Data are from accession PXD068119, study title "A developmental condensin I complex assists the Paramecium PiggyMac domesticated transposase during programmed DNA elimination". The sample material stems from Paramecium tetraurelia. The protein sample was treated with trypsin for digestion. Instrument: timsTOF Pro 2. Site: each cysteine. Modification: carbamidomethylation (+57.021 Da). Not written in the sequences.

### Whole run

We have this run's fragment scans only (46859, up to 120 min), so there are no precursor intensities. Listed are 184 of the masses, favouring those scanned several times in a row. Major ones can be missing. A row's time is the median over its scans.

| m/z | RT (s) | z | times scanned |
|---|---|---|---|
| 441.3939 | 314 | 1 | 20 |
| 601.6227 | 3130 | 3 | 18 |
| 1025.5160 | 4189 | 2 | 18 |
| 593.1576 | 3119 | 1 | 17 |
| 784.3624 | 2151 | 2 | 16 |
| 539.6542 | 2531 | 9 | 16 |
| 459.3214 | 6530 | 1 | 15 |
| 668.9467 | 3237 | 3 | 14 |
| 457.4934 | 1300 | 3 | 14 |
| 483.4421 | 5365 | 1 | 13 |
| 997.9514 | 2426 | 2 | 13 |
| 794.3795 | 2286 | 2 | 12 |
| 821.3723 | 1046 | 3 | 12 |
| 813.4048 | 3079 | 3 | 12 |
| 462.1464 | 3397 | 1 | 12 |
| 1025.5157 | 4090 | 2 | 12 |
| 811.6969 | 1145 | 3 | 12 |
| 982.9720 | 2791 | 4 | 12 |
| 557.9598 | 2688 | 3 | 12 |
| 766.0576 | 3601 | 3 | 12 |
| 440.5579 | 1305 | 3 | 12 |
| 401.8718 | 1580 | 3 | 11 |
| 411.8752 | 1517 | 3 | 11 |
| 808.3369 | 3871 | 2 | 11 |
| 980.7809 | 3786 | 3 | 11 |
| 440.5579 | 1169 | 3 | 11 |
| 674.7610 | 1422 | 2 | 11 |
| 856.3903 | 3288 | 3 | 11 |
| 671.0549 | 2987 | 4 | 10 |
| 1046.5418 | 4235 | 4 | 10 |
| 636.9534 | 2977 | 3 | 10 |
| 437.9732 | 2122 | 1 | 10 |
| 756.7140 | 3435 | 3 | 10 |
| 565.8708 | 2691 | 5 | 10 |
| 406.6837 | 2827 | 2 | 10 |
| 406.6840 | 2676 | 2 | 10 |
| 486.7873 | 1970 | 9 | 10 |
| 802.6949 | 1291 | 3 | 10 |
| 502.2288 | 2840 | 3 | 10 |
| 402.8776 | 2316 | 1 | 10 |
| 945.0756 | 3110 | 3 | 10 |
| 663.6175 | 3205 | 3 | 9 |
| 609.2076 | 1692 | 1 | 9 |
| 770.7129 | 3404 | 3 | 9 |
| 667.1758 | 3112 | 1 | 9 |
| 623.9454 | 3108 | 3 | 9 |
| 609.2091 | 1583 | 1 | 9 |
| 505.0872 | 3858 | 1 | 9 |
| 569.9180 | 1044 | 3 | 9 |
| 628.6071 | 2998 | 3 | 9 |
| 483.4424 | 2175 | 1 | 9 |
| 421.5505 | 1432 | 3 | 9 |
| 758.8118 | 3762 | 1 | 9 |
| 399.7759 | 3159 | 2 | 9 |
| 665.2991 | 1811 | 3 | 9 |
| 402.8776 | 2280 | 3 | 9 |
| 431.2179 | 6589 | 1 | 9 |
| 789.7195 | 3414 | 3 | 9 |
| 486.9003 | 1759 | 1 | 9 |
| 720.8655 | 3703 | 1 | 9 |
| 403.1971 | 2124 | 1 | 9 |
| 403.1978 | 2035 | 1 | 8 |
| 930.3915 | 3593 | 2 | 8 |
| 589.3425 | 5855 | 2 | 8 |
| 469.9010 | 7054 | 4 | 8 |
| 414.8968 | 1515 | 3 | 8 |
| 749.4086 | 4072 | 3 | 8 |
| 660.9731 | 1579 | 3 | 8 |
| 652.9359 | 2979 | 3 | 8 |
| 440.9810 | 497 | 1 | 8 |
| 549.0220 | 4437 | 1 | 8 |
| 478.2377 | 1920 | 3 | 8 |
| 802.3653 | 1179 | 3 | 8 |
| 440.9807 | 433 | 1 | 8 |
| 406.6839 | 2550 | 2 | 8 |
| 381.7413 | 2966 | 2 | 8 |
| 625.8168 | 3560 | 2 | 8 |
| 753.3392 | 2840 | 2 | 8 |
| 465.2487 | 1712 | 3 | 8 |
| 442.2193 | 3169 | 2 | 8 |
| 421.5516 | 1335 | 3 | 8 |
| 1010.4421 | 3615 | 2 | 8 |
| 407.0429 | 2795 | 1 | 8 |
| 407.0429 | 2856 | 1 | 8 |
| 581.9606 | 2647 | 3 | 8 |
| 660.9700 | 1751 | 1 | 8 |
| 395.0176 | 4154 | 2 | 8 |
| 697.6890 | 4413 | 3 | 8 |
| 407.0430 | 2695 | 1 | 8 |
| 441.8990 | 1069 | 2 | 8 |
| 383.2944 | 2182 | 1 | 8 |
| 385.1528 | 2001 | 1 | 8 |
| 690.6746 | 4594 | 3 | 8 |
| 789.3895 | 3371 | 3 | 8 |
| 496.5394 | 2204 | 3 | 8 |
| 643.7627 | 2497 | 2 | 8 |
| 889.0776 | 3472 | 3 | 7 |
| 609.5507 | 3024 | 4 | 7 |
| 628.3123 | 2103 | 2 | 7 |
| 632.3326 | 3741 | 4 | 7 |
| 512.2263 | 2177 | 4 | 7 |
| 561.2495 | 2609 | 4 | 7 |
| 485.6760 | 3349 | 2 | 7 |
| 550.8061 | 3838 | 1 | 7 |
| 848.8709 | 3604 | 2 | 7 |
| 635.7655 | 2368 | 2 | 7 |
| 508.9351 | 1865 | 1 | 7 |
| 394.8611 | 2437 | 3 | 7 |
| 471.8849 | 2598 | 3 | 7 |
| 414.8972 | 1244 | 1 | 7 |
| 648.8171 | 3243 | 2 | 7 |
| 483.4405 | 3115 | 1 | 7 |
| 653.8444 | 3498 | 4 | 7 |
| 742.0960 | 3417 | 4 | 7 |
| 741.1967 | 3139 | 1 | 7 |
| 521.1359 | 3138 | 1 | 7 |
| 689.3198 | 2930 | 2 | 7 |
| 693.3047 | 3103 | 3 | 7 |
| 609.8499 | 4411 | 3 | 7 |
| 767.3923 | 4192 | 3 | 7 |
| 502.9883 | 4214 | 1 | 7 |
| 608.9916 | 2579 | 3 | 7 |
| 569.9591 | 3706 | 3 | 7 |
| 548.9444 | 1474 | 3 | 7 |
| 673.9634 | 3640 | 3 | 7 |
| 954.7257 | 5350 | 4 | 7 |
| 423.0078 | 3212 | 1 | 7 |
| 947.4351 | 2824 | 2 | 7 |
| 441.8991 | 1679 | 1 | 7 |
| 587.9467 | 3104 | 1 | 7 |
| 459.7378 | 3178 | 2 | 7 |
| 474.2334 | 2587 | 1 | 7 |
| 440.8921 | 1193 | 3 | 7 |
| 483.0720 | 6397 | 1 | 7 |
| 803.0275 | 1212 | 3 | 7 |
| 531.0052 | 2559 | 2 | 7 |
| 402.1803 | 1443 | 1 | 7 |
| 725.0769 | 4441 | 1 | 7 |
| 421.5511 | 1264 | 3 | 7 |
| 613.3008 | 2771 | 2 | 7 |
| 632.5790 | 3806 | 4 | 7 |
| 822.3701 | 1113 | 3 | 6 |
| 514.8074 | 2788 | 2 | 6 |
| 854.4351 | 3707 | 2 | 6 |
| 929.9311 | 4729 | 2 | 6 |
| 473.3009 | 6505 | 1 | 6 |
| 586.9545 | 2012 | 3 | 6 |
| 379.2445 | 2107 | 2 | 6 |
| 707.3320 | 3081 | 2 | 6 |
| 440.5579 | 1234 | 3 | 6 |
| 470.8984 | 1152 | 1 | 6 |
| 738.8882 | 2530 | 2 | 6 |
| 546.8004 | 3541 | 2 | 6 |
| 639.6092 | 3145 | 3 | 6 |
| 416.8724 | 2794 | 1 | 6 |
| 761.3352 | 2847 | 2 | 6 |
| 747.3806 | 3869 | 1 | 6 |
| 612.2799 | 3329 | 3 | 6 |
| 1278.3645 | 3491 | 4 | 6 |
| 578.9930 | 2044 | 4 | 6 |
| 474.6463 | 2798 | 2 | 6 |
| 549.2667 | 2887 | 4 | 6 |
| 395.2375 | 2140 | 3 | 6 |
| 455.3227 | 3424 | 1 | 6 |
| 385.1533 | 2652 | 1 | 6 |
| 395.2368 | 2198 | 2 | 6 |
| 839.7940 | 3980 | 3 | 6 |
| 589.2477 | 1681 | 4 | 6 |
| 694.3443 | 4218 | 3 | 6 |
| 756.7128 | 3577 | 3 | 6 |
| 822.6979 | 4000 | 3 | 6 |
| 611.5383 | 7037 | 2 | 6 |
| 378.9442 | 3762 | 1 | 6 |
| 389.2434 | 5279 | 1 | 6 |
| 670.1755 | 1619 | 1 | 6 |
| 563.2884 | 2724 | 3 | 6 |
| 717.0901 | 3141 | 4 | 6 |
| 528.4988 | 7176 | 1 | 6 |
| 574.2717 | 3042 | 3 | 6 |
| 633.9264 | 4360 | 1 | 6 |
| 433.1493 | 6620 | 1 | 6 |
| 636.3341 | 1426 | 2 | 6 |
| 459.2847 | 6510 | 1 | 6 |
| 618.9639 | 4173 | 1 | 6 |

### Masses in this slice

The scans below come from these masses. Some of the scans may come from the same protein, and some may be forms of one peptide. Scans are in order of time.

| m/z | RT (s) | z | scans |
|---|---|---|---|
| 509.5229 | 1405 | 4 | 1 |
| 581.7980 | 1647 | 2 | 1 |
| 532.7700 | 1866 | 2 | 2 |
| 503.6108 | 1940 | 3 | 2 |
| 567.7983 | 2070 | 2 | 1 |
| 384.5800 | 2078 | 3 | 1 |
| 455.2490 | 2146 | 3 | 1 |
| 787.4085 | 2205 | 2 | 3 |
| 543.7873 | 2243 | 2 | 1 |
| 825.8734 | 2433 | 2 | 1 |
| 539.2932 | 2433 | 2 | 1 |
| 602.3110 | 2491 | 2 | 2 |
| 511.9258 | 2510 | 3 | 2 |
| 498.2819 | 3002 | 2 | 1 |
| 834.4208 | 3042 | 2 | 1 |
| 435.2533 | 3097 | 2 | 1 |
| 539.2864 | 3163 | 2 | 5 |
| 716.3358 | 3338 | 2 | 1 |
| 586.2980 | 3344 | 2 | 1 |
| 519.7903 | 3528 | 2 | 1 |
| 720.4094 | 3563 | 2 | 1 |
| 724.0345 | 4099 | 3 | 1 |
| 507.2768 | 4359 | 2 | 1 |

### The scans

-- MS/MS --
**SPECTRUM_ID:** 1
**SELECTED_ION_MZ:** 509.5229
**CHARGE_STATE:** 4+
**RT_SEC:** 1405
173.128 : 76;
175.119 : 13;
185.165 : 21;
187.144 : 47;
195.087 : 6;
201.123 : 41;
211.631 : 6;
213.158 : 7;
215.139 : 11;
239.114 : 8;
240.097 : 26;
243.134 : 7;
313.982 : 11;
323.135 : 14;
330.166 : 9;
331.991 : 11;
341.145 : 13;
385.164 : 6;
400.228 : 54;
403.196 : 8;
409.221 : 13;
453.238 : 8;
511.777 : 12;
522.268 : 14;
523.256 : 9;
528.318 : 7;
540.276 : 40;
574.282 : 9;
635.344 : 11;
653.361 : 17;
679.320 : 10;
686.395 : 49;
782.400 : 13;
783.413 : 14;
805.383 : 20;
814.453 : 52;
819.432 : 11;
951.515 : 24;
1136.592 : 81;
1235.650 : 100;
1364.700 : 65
ID: QQTISLEVNAHQGTKPQR
Confidence: secure, 99%
Source protein: Coronin (GSPATT00002623001, A0DQA6)
Fragment assignments: 173.128 -> int(IS-CO); 175.119 -> y(1); 187.144 -> int(TI-CO); 201.123 -> int(IS); 215.139 -> int(TI); 239.114 -> b(2)-H2O; 240.097 -> b(2)-NH3; 243.134 -> int(LE); 330.166 -> int(SLE); 341.145 -> b(3)-NH3; 400.228 -> y(3); 453.238 -> b(4)-H2O; 511.777 -> y(9)^2; 522.268 -> y(14)^3; 528.318 -> y(4); 540.276 -> b(5)-H2O; 653.361 -> b(6)-H2O; 686.395 -> y(6); 782.400 -> b(7)-H2O; 814.453 -> y(7); 951.515 -> y(8); 1136.592 -> y(10); 1235.650 -> y(11); 1364.700 -> y(12)

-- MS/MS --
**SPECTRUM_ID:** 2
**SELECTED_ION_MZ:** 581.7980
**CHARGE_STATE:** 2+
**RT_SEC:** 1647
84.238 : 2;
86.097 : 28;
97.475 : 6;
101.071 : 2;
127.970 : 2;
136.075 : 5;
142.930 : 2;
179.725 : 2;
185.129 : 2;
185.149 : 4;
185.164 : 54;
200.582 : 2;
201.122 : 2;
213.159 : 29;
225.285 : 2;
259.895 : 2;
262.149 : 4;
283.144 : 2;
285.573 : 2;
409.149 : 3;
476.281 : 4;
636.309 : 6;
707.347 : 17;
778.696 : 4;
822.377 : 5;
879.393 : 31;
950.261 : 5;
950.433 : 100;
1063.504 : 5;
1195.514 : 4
ID: VLAGDACTISR
Confidence: secure, 99%
Source protein: SWIRM domain-containing protein (GSPATT00006560001, A0C5J4)
Fragment assignments: 86.097 -> imm. L/I; 185.129 -> int(LA); 185.164 -> a(2); 201.122 -> int(IS); 213.159 -> b(2); 262.149 -> y(2); 476.281 -> y(4); 636.309 -> y(5); 707.347 -> y(6); 822.377 -> y(7); 879.393 -> y(8); 950.433 -> y(9); 1063.504 -> y(10)

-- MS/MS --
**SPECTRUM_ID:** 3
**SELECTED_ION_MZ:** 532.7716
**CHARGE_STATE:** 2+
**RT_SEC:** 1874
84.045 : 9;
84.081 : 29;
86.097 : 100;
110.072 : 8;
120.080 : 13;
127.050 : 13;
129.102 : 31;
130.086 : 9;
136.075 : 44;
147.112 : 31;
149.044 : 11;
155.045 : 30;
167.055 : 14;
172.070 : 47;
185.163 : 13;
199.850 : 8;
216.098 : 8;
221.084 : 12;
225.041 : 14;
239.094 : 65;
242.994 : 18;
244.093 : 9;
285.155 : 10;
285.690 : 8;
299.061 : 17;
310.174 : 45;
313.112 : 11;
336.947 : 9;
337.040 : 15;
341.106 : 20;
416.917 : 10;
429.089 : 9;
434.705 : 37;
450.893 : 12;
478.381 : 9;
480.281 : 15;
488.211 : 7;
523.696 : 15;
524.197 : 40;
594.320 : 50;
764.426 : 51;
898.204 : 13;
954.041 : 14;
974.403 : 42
ID: GNEGINGLYK
Confidence: secure, 99%
Source protein: Uncharacterized protein (GSPATT00024660001, A0E9G2)
Fragment assignments: 84.045 -> imm. E-H2O; 84.081 -> imm. K-NH3; 86.097 -> imm. L/I; 129.102 -> y(1)-H2O; 130.086 -> y(1)-NH3; 136.075 -> imm. Y; 147.112 -> y(1); 155.045 -> b(2)-NH3; 172.070 -> b(2); 216.098 -> int(NE-CO); 244.093 -> int(NE); 285.155 -> int(GIN); 310.174 -> y(2); 341.106 -> b(4)-NH3; 480.281 -> y(4); 594.320 -> y(5); 764.426 -> y(7)

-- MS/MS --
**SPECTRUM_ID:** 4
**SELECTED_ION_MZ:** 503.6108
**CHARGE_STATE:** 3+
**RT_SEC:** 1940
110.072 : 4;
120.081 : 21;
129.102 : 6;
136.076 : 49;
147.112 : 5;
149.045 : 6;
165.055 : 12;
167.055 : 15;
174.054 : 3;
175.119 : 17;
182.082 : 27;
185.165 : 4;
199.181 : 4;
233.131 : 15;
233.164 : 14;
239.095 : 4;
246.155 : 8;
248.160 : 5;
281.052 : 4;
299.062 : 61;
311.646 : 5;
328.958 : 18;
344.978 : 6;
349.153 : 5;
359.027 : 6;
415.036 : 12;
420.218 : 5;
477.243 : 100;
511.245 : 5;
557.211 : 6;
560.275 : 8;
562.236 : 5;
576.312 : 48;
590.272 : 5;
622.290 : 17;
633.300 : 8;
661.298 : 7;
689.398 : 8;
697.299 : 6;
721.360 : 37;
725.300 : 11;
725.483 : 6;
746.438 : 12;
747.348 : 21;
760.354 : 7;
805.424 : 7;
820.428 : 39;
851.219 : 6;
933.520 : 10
ID: NQIHEVVLVGGSTR
Confidence: secure, 99%
Source protein: Chromosome undetermined scaffold_33, whole genome shotgun sequence (Hsp70Pt01, Q3SD87)
Fragment assignments: 110.072 -> imm. H; 175.119 -> y(1); 311.646 -> b(5)^2; 420.218 -> y(4); 477.243 -> y(5); 576.312 -> y(6); 622.290 -> b(5); 689.398 -> y(7); 721.360 -> b(6); 820.428 -> b(7); 933.520 -> b(8)

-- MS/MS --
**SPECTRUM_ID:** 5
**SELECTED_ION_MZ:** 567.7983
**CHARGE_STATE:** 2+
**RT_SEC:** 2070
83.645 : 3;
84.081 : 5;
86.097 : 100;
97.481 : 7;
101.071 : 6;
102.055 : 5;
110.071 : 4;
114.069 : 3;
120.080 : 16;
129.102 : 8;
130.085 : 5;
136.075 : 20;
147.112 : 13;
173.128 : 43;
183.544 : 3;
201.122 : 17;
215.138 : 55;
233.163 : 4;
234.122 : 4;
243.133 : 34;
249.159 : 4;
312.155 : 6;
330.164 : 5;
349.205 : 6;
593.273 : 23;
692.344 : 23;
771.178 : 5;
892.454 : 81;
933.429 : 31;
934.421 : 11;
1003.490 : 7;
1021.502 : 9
ID: LESLVDETTK
Confidence: secure, 99%
Source protein: Chromosome undetermined scaffold_33, whole genome shotgun sequence (Hsp70Pt01, Q3SD87)
Fragment assignments: 84.081 -> imm. K-NH3; 86.097 -> imm. L/I; 102.055 -> imm. E; 129.102 -> y(1)-H2O; 130.085 -> y(1)-NH3; 147.112 -> y(1); 173.128 -> int(SL-CO); 201.122 -> int(SL); 215.138 -> a(2); 243.133 -> b(2); 312.155 -> b(3)-H2O; 330.164 -> b(3); 349.205 -> y(3); 593.273 -> y(5); 692.344 -> y(6); 892.454 -> y(8); 1003.490 -> y(9)-H2O; 1021.502 -> y(9)

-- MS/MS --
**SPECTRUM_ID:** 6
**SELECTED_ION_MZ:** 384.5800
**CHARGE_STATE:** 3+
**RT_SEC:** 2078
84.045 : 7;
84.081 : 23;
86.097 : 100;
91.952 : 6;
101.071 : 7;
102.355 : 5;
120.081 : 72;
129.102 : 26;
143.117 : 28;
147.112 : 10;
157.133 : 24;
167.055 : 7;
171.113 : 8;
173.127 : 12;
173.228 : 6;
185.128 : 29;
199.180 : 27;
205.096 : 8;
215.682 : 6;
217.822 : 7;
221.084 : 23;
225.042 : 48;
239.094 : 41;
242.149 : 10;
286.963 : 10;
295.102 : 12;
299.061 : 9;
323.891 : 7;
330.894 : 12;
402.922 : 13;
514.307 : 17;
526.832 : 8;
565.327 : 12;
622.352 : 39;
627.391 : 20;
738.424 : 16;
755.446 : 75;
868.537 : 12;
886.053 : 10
ID: VALIQLNRPK
Confidence: secure, 99%
Source protein: Probable enoyl-CoA hydratase, mitochondrial (GSPATT00037598001, A0CEE4)
Fragment assignments: 84.045 -> imm. Q-NH3; 84.081 -> imm. K-NH3; 86.097 -> imm. L/I; 101.071 -> imm. Q; 129.102 -> y(1)-H2O; 143.117 -> a(2); 147.112 -> y(1); 171.113 -> b(2); 514.307 -> y(4); 526.832 -> y(9)^2; 627.391 -> y(5); 738.424 -> y(6)-NH3; 755.446 -> y(6); 868.537 -> y(7)

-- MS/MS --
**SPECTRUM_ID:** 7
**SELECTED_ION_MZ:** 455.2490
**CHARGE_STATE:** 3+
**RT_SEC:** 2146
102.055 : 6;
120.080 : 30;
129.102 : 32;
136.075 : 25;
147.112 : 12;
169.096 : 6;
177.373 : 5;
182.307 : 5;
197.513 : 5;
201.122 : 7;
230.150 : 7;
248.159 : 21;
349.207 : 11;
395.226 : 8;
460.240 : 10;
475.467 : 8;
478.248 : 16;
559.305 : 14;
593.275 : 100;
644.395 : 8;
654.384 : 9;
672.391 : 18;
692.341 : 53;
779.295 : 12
Against scan 5, the neutral mass is about 229.14 Da heavier. The peaks in common include that scan's y(1), y(3), y(5) and y(6). Shifted by that mass: that scan's b(3) to 559.305 (b(5) here).
ID: TKLESLVDETTK
Confidence: secure, 99%
Source protein: Chromosome undetermined scaffold_33, whole genome shotgun sequence (Hsp70Pt01, Q3SD87)
Fragment assignments: 102.055 -> imm. E; 129.102 -> y(1)-H2O; 147.112 -> y(1); 201.122 -> int(SL); 230.150 -> b(2); 248.159 -> y(2); 349.207 -> y(3); 460.240 -> y(4)-H2O; 478.248 -> y(4); 559.305 -> b(5); 593.275 -> y(5); 644.395 -> a(6); 654.384 -> b(6)-H2O; 672.391 -> b(6); 692.341 -> y(6)

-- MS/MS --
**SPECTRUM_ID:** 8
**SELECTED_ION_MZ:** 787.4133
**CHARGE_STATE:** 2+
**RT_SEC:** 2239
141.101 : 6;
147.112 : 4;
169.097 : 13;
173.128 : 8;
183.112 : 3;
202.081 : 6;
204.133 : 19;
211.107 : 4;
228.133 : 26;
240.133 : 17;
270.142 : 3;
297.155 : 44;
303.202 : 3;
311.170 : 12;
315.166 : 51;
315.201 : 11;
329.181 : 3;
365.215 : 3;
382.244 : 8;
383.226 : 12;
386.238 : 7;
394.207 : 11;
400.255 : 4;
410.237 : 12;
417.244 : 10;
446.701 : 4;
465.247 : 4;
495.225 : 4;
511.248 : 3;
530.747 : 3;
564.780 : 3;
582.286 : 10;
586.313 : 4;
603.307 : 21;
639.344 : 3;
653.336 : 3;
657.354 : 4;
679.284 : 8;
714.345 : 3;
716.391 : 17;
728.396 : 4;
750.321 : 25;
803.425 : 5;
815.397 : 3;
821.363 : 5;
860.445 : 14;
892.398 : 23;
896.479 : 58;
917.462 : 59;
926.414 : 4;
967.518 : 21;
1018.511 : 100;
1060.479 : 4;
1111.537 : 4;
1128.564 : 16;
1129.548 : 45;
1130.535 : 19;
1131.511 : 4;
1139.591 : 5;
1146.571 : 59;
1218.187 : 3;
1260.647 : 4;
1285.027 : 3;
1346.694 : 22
ID: LNSIQTGGSLGENVGK
Confidence: secure, 99%
Source protein: Uncharacterized protein (GSPATT00024660001, A0E9G2)
Fragment assignments: 147.112 -> y(1); 202.081 -> int(NS); 204.133 -> y(2); 211.107 -> b(2)-NH3; 228.133 -> b(2); 297.155 -> b(3)-H2O; 303.202 -> y(3); 311.170 -> int(SIQ-H2O); 315.166 -> b(3); 329.181 -> int(SIQ); 410.237 -> b(4)-H2O; 417.244 -> y(4); 564.780 -> y(12)-H2O^2; 603.307 -> y(6); 639.344 -> b(6)-H2O; 657.354 -> b(6); 716.391 -> y(7); 803.425 -> y(8); 860.445 -> y(9); 917.462 -> y(10); 1018.511 -> y(11); 1128.564 -> y(12)-H2O; 1129.548 -> y(12)-NH3; 1146.571 -> y(12); 1346.694 -> y(14)

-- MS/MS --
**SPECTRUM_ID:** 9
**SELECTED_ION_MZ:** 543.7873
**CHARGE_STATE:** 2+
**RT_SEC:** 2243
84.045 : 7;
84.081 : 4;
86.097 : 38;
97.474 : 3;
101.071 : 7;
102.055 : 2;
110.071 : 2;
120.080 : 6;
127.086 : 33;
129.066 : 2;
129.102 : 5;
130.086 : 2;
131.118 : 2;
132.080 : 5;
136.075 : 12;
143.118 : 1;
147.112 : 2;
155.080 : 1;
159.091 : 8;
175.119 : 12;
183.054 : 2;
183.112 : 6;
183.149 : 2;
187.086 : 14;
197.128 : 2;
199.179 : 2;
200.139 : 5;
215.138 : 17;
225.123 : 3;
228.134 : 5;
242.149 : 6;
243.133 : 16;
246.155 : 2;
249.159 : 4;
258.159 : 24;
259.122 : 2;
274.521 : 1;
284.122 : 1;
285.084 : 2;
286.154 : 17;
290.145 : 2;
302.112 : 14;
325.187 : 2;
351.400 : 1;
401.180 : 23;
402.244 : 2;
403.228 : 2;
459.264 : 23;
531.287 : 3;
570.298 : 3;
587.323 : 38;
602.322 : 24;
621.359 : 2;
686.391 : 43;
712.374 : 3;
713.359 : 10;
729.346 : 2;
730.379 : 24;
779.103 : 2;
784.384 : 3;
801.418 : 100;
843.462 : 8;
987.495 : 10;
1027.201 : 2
ID: VWDVQGGVAR
Confidence: secure, 99%
Source protein: Coronin (GSPATT00002623001, A0DQA6)
Fragment assignments: 84.045 -> imm. Q-NH3; 101.071 -> imm. Q; 159.091 -> imm. W; 175.119 -> y(1); 200.139 -> int(VQ-CO); 228.134 -> int(VQ); 246.155 -> y(2); 258.159 -> a(2); 286.154 -> b(2); 302.112 -> int(WD); 401.180 -> b(3); 402.244 -> y(4); 459.264 -> y(5); 570.298 -> y(6)-NH3; 587.323 -> y(6); 686.391 -> y(7); 784.384 -> y(8)-NH3; 801.418 -> y(8); 987.495 -> y(9)

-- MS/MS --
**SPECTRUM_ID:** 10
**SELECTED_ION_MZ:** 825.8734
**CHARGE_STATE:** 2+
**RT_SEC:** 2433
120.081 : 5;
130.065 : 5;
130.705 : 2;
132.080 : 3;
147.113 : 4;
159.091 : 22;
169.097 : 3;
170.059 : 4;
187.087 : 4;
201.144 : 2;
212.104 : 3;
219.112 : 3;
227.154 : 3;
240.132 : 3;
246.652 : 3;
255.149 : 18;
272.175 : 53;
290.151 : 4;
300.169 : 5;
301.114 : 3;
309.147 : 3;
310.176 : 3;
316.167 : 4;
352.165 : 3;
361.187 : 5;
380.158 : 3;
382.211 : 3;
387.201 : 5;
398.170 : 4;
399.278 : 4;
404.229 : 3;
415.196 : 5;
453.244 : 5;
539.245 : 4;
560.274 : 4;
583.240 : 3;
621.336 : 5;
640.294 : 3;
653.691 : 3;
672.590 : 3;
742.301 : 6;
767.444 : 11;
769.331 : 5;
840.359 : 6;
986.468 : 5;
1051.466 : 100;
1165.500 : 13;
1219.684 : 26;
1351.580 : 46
ID: WIDANPNAETNDYK
Confidence: secure, 99%
Source protein: Chromosome undetermined scaffold_33, whole genome shotgun sequence (Hsp70Pt01, Q3SD87)
Fragment assignments: 147.113 -> y(1); 159.091 -> imm. W; 212.104 -> int(NP); 272.175 -> a(2); 300.169 -> b(2); 301.114 -> int(DAN); 310.176 -> y(2); 387.201 -> a(3); 415.196 -> b(3); 539.245 -> y(4); 583.240 -> b(5)-NH3; 640.294 -> y(5); 769.331 -> y(6); 840.359 -> y(7); 1051.466 -> y(9); 1165.500 -> y(10); 1351.580 -> y(12)

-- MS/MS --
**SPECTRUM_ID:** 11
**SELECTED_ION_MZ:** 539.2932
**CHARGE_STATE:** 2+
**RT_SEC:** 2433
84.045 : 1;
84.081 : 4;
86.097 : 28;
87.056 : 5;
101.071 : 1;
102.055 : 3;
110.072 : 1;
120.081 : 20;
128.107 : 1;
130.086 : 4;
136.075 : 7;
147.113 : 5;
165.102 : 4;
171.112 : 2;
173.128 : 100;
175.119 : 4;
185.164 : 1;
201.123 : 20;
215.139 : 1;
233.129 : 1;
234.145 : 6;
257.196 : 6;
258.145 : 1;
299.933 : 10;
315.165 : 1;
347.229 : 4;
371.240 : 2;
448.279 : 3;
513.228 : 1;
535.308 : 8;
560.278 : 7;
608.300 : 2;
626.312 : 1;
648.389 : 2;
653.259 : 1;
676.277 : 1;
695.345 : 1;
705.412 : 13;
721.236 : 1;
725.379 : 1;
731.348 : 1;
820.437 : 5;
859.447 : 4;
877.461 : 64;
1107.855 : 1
ID: SLGDGLSTISK
Confidence: secure, 99%
Source protein: Uncharacterized protein (GSPATT00024660001, A0E9G2)
Fragment assignments: 84.081 -> imm. K-NH3; 86.097 -> imm. L/I; 130.086 -> y(1)-NH3; 147.113 -> y(1); 171.112 -> int(LG); 173.128 -> a(2); 201.123 -> b(2); 215.139 -> int(TI); 234.145 -> y(2); 258.145 -> b(3); 347.229 -> y(3); 448.279 -> y(4); 535.308 -> y(5); 648.389 -> y(6); 705.412 -> y(7); 731.348 -> b(8); 820.437 -> y(8); 859.447 -> y(9)-H2O; 877.461 -> y(9)

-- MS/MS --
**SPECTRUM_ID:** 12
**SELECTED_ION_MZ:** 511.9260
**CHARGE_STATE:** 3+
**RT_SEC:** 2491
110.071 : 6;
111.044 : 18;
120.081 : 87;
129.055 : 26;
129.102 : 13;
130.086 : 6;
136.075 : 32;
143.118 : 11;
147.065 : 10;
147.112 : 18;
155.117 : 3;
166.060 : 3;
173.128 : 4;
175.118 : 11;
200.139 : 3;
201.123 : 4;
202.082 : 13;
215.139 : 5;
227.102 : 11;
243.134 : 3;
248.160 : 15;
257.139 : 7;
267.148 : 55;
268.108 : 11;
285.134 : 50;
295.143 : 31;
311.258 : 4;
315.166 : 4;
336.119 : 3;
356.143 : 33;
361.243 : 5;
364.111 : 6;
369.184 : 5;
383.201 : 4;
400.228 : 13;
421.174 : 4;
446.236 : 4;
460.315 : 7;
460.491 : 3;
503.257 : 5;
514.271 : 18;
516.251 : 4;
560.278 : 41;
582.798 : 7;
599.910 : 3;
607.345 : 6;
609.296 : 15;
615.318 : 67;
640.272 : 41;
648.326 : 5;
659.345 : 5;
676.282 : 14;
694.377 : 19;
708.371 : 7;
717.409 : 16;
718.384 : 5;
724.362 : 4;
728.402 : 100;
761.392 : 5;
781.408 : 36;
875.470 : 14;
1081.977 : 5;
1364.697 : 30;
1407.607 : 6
ID: FHPEEISSM[Oxidation]VLTK
Confidence: secure, 99%
Source protein: Chromosome undetermined scaffold_33, whole genome shotgun sequence (Hsp70Pt01, Q3SD87)
Fragment assignments: 110.071 -> imm. H; 120.081 -> imm. F; 129.102 -> y(1)-H2O; 130.086 -> y(1)-NH3; 147.112 -> y(1); 248.160 -> y(2); 257.139 -> a(2); 285.134 -> b(2); 356.143 -> int(PEE); 361.243 -> y(3); 421.174 -> int(SSM[Oxidation]V); 460.315 -> y(4); 607.345 -> y(5); 640.272 -> b(5); 694.377 -> y(6); 717.409 -> y(7)-CH4SO; 781.408 -> y(7)

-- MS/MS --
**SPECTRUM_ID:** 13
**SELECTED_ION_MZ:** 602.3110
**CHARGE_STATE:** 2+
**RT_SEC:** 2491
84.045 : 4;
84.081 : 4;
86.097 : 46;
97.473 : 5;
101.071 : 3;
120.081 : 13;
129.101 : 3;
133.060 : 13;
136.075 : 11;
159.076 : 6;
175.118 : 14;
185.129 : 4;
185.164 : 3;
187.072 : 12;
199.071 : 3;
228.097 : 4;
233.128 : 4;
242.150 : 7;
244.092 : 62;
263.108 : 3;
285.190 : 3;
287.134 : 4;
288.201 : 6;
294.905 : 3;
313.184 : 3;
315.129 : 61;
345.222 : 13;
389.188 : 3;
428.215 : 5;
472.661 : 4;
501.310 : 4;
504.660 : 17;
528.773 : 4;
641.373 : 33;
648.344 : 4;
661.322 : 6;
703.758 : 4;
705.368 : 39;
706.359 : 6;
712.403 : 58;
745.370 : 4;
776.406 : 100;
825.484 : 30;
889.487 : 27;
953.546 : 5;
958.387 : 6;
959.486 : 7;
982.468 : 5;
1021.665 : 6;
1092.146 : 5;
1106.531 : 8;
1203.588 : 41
ID: DAGAIAGM[Oxidation]NVLR
Confidence: secure, 99%
Source protein: Chromosome undetermined scaffold_33, whole genome shotgun sequence (Hsp70Pt01, Q3SD87)
Fragment assignments: 86.097 -> imm. L/I; 159.076 -> a(2); 175.118 -> y(1); 185.129 -> int(AI); 187.072 -> b(2); 242.150 -> int(GAI); 244.092 -> b(3); 287.134 -> a(4); 288.201 -> y(2); 313.184 -> int(AGAI); 315.129 -> b(4); 428.215 -> b(5); 501.310 -> y(4); 641.373 -> y(6)-CH4SO; 648.344 -> y(5); 705.368 -> y(6); 712.403 -> y(7)-CH4SO; 776.406 -> y(7); 889.487 -> y(8); 953.546 -> y(10)-CH4SO

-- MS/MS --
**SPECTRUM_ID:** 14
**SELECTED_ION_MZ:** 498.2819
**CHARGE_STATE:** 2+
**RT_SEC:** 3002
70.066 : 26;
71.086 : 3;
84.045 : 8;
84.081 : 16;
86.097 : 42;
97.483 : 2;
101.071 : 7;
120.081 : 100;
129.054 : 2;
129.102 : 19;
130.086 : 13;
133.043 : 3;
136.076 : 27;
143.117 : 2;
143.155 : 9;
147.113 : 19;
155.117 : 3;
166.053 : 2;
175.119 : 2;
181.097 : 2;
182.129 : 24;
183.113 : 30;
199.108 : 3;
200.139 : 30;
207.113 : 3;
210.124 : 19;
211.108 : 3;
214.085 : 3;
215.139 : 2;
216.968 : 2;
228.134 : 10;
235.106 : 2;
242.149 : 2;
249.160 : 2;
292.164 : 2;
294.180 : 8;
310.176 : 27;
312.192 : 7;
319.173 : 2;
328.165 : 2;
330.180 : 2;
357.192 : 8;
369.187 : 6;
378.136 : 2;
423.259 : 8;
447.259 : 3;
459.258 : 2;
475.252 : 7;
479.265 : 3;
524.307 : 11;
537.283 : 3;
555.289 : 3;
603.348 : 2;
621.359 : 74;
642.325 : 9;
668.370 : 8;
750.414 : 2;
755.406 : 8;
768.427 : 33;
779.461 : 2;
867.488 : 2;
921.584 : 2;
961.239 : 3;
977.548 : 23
ID: QVFPTLYK
Confidence: secure, 99%
Source protein: Uncharacterized protein (GSPATT00024660001, A0E9G2)
Fragment assignments: 70.066 -> imm. P; 84.045 -> imm. Q-NH3; 84.081 -> imm. K-NH3; 86.097 -> imm. L/I; 101.071 -> a(1); 120.081 -> imm. F; 129.102 -> y(1)-H2O; 130.086 -> y(1)-NH3; 136.076 -> imm. Y; 147.113 -> y(1); 181.097 -> int(PT-H2O); 199.108 -> int(PT); 200.139 -> a(2); 210.124 -> b(2)-H2O; 211.108 -> b(2)-NH3; 215.139 -> int(TL); 228.134 -> b(2); 292.164 -> y(2)-H2O; 294.180 -> int(PTL-H2O); 310.176 -> y(2); 312.192 -> int(PTL); 357.192 -> b(3)-H2O; 423.259 -> y(3); 459.258 -> int(FPTL); 475.252 -> int(PTLY); 524.307 -> y(4); 555.289 -> b(5)-H2O; 603.348 -> y(5)-H2O; 621.359 -> y(5); 668.370 -> b(6)-H2O; 750.414 -> y(6)-H2O; 768.427 -> y(6); 867.488 -> y(7)

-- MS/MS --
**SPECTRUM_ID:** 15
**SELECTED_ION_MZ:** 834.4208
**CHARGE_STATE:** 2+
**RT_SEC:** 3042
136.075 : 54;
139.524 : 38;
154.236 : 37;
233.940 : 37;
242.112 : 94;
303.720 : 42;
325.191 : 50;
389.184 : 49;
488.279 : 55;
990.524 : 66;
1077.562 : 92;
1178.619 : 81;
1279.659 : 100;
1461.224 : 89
ID: PGSFTTSGVQAFNQVK
Confidence: probable, 90%
Source protein: Uncharacterized protein (GSPATT00024660001, A0E9G2)
Fragment assignments: 242.112 -> b(3); 389.184 -> b(4); 488.279 -> y(4); 990.524 -> y(9); 1077.562 -> y(10); 1178.619 -> y(11); 1279.659 -> y(12)

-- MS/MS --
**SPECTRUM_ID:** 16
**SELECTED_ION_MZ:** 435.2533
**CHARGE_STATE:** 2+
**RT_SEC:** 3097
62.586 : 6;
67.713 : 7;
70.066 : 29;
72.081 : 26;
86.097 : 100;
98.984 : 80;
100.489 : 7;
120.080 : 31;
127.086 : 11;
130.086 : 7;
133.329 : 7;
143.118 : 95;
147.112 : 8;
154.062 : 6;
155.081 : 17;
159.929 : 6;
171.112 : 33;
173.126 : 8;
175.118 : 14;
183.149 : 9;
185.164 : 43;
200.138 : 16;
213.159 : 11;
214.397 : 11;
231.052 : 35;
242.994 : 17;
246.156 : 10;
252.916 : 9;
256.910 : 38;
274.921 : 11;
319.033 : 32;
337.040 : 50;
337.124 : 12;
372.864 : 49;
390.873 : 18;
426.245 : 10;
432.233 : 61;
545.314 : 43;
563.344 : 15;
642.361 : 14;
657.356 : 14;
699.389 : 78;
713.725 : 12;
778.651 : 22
ID: GLGPLWAR
Confidence: secure, 99%
Source protein: Uncharacterized protein (GSPATT00024660001, A0E9G2)
Fragment assignments: 70.066 -> imm. P; 86.097 -> imm. L/I; 127.086 -> int(GP-CO); 143.118 -> a(2); 155.081 -> int(GP); 171.112 -> b(2); 175.118 -> y(1); 200.138 -> a(3); 246.156 -> y(2); 426.245 -> precursor-H2O^2; 432.233 -> y(3); 545.314 -> y(4); 642.361 -> y(5); 699.389 -> y(6)

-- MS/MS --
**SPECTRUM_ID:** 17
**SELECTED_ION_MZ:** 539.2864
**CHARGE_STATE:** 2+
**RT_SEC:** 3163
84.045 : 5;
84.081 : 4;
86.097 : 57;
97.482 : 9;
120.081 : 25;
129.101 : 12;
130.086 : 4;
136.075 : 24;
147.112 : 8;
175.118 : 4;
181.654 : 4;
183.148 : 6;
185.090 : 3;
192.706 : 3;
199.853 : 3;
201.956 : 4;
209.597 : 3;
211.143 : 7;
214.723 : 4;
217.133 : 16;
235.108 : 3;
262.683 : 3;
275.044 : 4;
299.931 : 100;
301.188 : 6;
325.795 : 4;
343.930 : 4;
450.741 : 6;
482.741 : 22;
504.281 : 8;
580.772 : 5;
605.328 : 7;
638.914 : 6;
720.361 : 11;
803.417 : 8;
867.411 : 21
ID: LPFDTPM[Oxidation]IK
Confidence: secure, 99%
Source protein: Coronin (GSPATT00002623001, A0DQA6)
Fragment assignments: 84.081 -> imm. K-NH3; 86.097 -> imm. L/I; 120.081 -> imm. F; 129.101 -> y(1)-H2O; 130.086 -> y(1)-NH3; 147.112 -> y(1); 183.148 -> a(2); 211.143 -> b(2); 450.741 -> y(8)-CH4SO^2; 482.741 -> y(8)^2; 504.281 -> y(4); 605.328 -> y(5); 720.361 -> y(6)

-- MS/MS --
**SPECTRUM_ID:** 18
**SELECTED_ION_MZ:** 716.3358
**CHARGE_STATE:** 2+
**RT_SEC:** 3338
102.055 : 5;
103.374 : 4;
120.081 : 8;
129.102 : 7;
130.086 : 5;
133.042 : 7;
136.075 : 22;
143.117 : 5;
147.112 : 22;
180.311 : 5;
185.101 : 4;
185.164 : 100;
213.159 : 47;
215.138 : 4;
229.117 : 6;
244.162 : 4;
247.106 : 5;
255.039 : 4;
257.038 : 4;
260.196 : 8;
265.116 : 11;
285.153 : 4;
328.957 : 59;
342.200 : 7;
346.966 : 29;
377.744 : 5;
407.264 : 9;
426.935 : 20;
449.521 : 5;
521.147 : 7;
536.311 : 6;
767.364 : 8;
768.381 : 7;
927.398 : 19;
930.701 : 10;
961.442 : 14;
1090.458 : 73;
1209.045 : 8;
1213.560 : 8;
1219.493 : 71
ID: LVEYCCAEFLK
Confidence: secure, 99%
Source protein: Chromosome undetermined scaffold_33, whole genome shotgun sequence (Hsp70Pt01, Q3SD87)
Fragment assignments: 102.055 -> imm. E; 120.081 -> imm. F; 129.102 -> y(1)-H2O; 130.086 -> y(1)-NH3; 133.042 -> imm. C(cam); 136.075 -> imm. Y; 147.112 -> y(1); 185.164 -> a(2); 213.159 -> b(2); 229.117 -> int(VE); 260.196 -> y(2); 342.200 -> b(3); 407.264 -> y(3); 521.147 -> int(CCAE); 536.311 -> y(4); 767.364 -> y(6); 927.398 -> y(7); 1090.458 -> y(8); 1219.493 -> y(9)

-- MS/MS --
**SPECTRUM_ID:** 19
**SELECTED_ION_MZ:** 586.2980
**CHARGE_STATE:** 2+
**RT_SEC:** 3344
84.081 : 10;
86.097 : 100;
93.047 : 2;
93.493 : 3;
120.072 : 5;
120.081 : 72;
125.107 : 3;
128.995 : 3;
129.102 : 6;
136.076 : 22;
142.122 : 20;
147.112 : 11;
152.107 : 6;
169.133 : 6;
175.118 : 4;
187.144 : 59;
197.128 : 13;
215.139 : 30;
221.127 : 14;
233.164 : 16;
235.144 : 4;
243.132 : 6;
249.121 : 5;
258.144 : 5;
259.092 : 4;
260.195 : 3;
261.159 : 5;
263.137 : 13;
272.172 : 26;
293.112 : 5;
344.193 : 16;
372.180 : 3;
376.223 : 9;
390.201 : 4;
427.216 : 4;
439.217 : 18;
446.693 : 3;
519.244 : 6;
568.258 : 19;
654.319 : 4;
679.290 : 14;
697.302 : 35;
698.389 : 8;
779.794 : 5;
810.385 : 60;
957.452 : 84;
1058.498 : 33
ID: LTFLEEYEK
Confidence: secure, 99%
Source protein: SWIRM domain-containing protein (GSPATT00006560001, A0C5J4)
Fragment assignments: 84.081 -> imm. K-NH3; 86.097 -> imm. L/I; 120.081 -> imm. F; 129.102 -> y(1)-H2O; 136.076 -> imm. Y; 147.112 -> y(1); 187.144 -> a(2); 197.128 -> b(2)-H2O; 215.139 -> b(2); 221.127 -> int(TF-CO); 233.164 -> int(FL-CO); 243.132 -> int(LE); 249.121 -> int(TF); 258.144 -> y(2)-H2O; 259.092 -> int(EE); 261.159 -> int(FL); 293.112 -> int(EY); 344.193 -> b(3)-H2O; 390.201 -> int(FLE); 439.217 -> y(3); 519.244 -> int(FLEE); 568.258 -> y(4); 679.290 -> y(5)-H2O; 697.302 -> y(5); 810.385 -> y(6); 957.452 -> y(7); 1058.498 -> y(8)

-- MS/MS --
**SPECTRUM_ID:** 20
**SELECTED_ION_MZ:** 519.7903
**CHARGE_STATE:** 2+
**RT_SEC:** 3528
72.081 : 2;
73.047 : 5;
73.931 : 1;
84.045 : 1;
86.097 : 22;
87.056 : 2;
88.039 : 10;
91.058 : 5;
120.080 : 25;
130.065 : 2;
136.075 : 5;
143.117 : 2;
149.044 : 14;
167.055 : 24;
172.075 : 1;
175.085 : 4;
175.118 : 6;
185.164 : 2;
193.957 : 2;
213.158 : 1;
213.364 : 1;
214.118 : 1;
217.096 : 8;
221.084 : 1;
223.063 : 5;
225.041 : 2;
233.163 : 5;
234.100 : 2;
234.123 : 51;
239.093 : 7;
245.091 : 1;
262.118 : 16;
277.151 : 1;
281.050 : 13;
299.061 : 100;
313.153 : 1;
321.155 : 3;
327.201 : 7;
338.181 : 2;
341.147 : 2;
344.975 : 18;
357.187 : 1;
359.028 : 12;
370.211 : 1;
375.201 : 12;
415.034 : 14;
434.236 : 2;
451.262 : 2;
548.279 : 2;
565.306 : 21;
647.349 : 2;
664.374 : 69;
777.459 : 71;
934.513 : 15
ID: NFIVNLYR
Confidence: secure, 99%
Source protein: SWIRM domain-containing protein (GSPATT00006560001, A0C5J4)
Fragment assignments: 72.081 -> imm. V; 86.097 -> imm. L/I; 87.056 -> a(1); 120.080 -> imm. F; 136.075 -> imm. Y; 175.118 -> y(1); 185.164 -> int(IV-CO); 213.158 -> int(IV); 214.118 -> int(VN); 234.123 -> a(2); 245.091 -> b(2)-NH3; 262.118 -> b(2); 277.151 -> int(LY); 321.155 -> y(2)-NH3; 327.201 -> int(IVN); 338.181 -> y(2); 357.187 -> b(3)-H2O; 375.201 -> b(3); 434.236 -> y(3)-NH3; 451.262 -> y(3); 548.279 -> y(4)-NH3; 565.306 -> y(4); 647.349 -> y(5)-NH3; 664.374 -> y(5); 777.459 -> y(6)

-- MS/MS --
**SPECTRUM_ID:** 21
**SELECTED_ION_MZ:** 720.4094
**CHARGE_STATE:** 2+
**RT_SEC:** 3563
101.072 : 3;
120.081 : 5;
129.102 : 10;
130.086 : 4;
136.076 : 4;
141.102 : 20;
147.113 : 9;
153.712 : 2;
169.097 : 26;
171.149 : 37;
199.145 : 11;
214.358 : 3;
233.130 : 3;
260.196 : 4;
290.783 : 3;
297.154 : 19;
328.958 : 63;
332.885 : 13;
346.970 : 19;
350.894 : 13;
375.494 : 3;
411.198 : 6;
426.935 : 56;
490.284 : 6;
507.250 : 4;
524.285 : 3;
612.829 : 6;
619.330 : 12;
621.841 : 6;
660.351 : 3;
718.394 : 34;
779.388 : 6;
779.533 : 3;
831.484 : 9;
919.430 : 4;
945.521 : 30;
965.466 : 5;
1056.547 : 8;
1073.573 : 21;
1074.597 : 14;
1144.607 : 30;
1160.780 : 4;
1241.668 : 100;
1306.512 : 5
ID: VVPAQNLVEETLK
Confidence: secure, 99%
Source protein: Probable enoyl-CoA hydratase, mitochondrial (GSPATT00037598001, A0CEE4)
Fragment assignments: 101.072 -> imm. Q; 129.102 -> y(1)-H2O; 130.086 -> y(1)-NH3; 141.102 -> int(PA-CO); 147.113 -> y(1); 169.097 -> int(PA); 171.149 -> a(2); 199.145 -> b(2); 260.196 -> y(2); 297.154 -> int(PAQ); 411.198 -> int(PAQN); 490.284 -> y(4); 612.829 -> y(11)-NH3^2; 619.330 -> y(5); 718.394 -> y(6); 831.484 -> y(7); 945.521 -> y(8); 1056.547 -> y(9)-NH3; 1073.573 -> y(9); 1144.607 -> y(10); 1241.668 -> y(11)

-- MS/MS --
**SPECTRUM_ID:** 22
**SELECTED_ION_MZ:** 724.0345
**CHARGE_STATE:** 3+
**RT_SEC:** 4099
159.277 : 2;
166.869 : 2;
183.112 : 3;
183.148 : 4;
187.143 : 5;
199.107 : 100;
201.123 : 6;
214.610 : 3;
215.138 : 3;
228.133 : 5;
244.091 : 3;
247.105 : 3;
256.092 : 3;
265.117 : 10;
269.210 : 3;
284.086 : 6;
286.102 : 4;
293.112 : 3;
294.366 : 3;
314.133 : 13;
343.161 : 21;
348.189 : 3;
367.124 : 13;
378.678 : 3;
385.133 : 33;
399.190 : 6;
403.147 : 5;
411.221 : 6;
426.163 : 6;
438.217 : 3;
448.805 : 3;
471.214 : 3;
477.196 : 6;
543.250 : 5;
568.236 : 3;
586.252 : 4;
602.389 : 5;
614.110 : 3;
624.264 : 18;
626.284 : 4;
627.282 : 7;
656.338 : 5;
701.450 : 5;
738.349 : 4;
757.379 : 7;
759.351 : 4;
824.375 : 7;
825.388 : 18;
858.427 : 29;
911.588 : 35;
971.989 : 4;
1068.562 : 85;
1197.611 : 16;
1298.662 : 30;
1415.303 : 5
ID: INDLTSDITEPLTTLSGHDK
Confidence: secure, 99%
Source protein: Coronin (GSPATT00002623001, A0DQA6)
Fragment assignments: 228.133 -> b(2); 343.161 -> b(3); 438.217 -> y(4)-H2O; 543.250 -> y(5); 656.338 -> y(6); 757.379 -> y(7); 759.351 -> b(7); 858.427 -> y(8); 971.989 -> y(18)^2; 1068.562 -> y(10); 1197.611 -> y(11); 1298.662 -> y(12)

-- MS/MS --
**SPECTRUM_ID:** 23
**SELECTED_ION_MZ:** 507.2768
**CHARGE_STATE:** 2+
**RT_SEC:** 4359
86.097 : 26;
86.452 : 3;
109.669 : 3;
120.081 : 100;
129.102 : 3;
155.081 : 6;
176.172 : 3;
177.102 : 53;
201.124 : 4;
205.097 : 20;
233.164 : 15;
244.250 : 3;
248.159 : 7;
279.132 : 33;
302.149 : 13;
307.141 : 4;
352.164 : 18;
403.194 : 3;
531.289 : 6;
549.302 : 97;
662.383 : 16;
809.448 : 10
ID: GFFLPGFTK
Confidence: secure, 99%
Source protein: 4-hydroxyphenylpyruvate dioxygenase (GSPATT00003696001, A0E6B4)
Fragment assignments: 86.097 -> imm. L/I; 120.081 -> imm. F; 129.102 -> y(1)-H2O; 155.081 -> int(PG); 177.102 -> a(2); 205.097 -> b(2); 248.159 -> y(2); 302.149 -> int(PGF); 352.164 -> b(3); 403.194 -> int(PGFT); 531.289 -> y(5)-H2O; 549.302 -> y(5); 662.383 -> y(6); 809.448 -> y(7)

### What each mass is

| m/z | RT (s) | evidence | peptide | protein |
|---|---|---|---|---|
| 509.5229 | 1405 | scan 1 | QQTISLEVNAHQGTKPQR | Coronin (A0DQA6) |
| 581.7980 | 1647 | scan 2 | VLAGDACTISR | SWIRM domain-containing protein (A0C5J4) |
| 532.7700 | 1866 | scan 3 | GNEGINGLYK | Uncharacterized protein (A0E9G2) |
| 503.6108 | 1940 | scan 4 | NQIHEVVLVGGSTR | Hsp70Pt01 |
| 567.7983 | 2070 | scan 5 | LESLVDETTK | Hsp70Pt01 |
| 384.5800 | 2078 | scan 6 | VALIQLNRPK | Probable enoyl-CoA hydratase, mitochondrial (A0CEE4) |
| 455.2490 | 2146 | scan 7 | TKLESLVDETTK | Hsp70Pt01 |
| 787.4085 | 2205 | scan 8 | LNSIQTGGSLGENVGK | Uncharacterized protein (A0E9G2) |
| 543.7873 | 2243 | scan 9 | VWDVQGGVAR | Coronin (A0DQA6) |
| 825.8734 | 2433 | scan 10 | WIDANPNAETNDYK | Hsp70Pt01 |
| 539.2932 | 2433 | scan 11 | SLGDGLSTISK | Uncharacterized protein (A0E9G2) |
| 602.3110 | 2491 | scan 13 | DAGAIAGM[Oxidation]NVLR | Hsp70Pt01 |
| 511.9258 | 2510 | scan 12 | FHPEEISSM[Oxidation]VLTK | Hsp70Pt01 |
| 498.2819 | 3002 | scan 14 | QVFPTLYK | Uncharacterized protein (A0E9G2) |
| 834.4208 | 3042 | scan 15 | PGSFTTSGVQAFNQVK | Uncharacterized protein (A0E9G2) |
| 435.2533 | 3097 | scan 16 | GLGPLWAR | Uncharacterized protein (A0E9G2) |
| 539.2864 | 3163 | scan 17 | LPFDTPM[Oxidation]IK | Coronin (A0DQA6) |
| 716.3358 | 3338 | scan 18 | LVEYCCAEFLK | Hsp70Pt01 |
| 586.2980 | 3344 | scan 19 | LTFLEEYEK | SWIRM domain-containing protein (A0C5J4) |
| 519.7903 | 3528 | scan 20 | NFIVNLYR | SWIRM domain-containing protein (A0C5J4) |
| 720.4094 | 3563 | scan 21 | VVPAQNLVEETLK | Probable enoyl-CoA hydratase, mitochondrial (A0CEE4) |
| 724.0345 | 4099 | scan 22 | INDLTSDITEPLTTLSGHDK | Coronin (A0DQA6) |
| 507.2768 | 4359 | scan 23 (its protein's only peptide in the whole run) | GFFLPGFTK | 4-hydroxyphenylpyruvate dioxygenase (A0E6B4) (rests on one peptide) |

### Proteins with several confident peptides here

- Scans 1, 9, 17 and 22: 4 peptides of Coronin (GSPATT00002623001, A0DQA6). These scans cover residues 63-71, 104-123, 149-158 and 195-212 of its 459 residues.
- Scans 2, 19 and 20: 3 peptides of SWIRM domain-containing protein (GSPATT00006560001, A0C5J4). These scans cover residues 208-215, 230-240 and 580-588 of its 624 residues.
- Scans 3, 8, 11, 14, 15 and 16: 6 peptides of Uncharacterized protein (GSPATT00024660001, A0E9G2). These scans cover residues 40-58, 141-174 and 239-254 of its 312 residues.
- Scans 4, 5, 7, 10, 12, 13 and 18: 7 peptides of Chromosome undetermined scaffold_33, whole genome shotgun sequence (Hsp70Pt01, Q3SD87). These scans cover residues 115-127, 161-172, 238-248, 330-343 and 569-594 of its 659 residues.
- Scans 6 and 21: 2 peptides of Probable enoyl-CoA hydratase, mitochondrial (GSPATT00037598001, A0CEE4). These scans cover residues 23-32 and 188-200 of its 266 residues.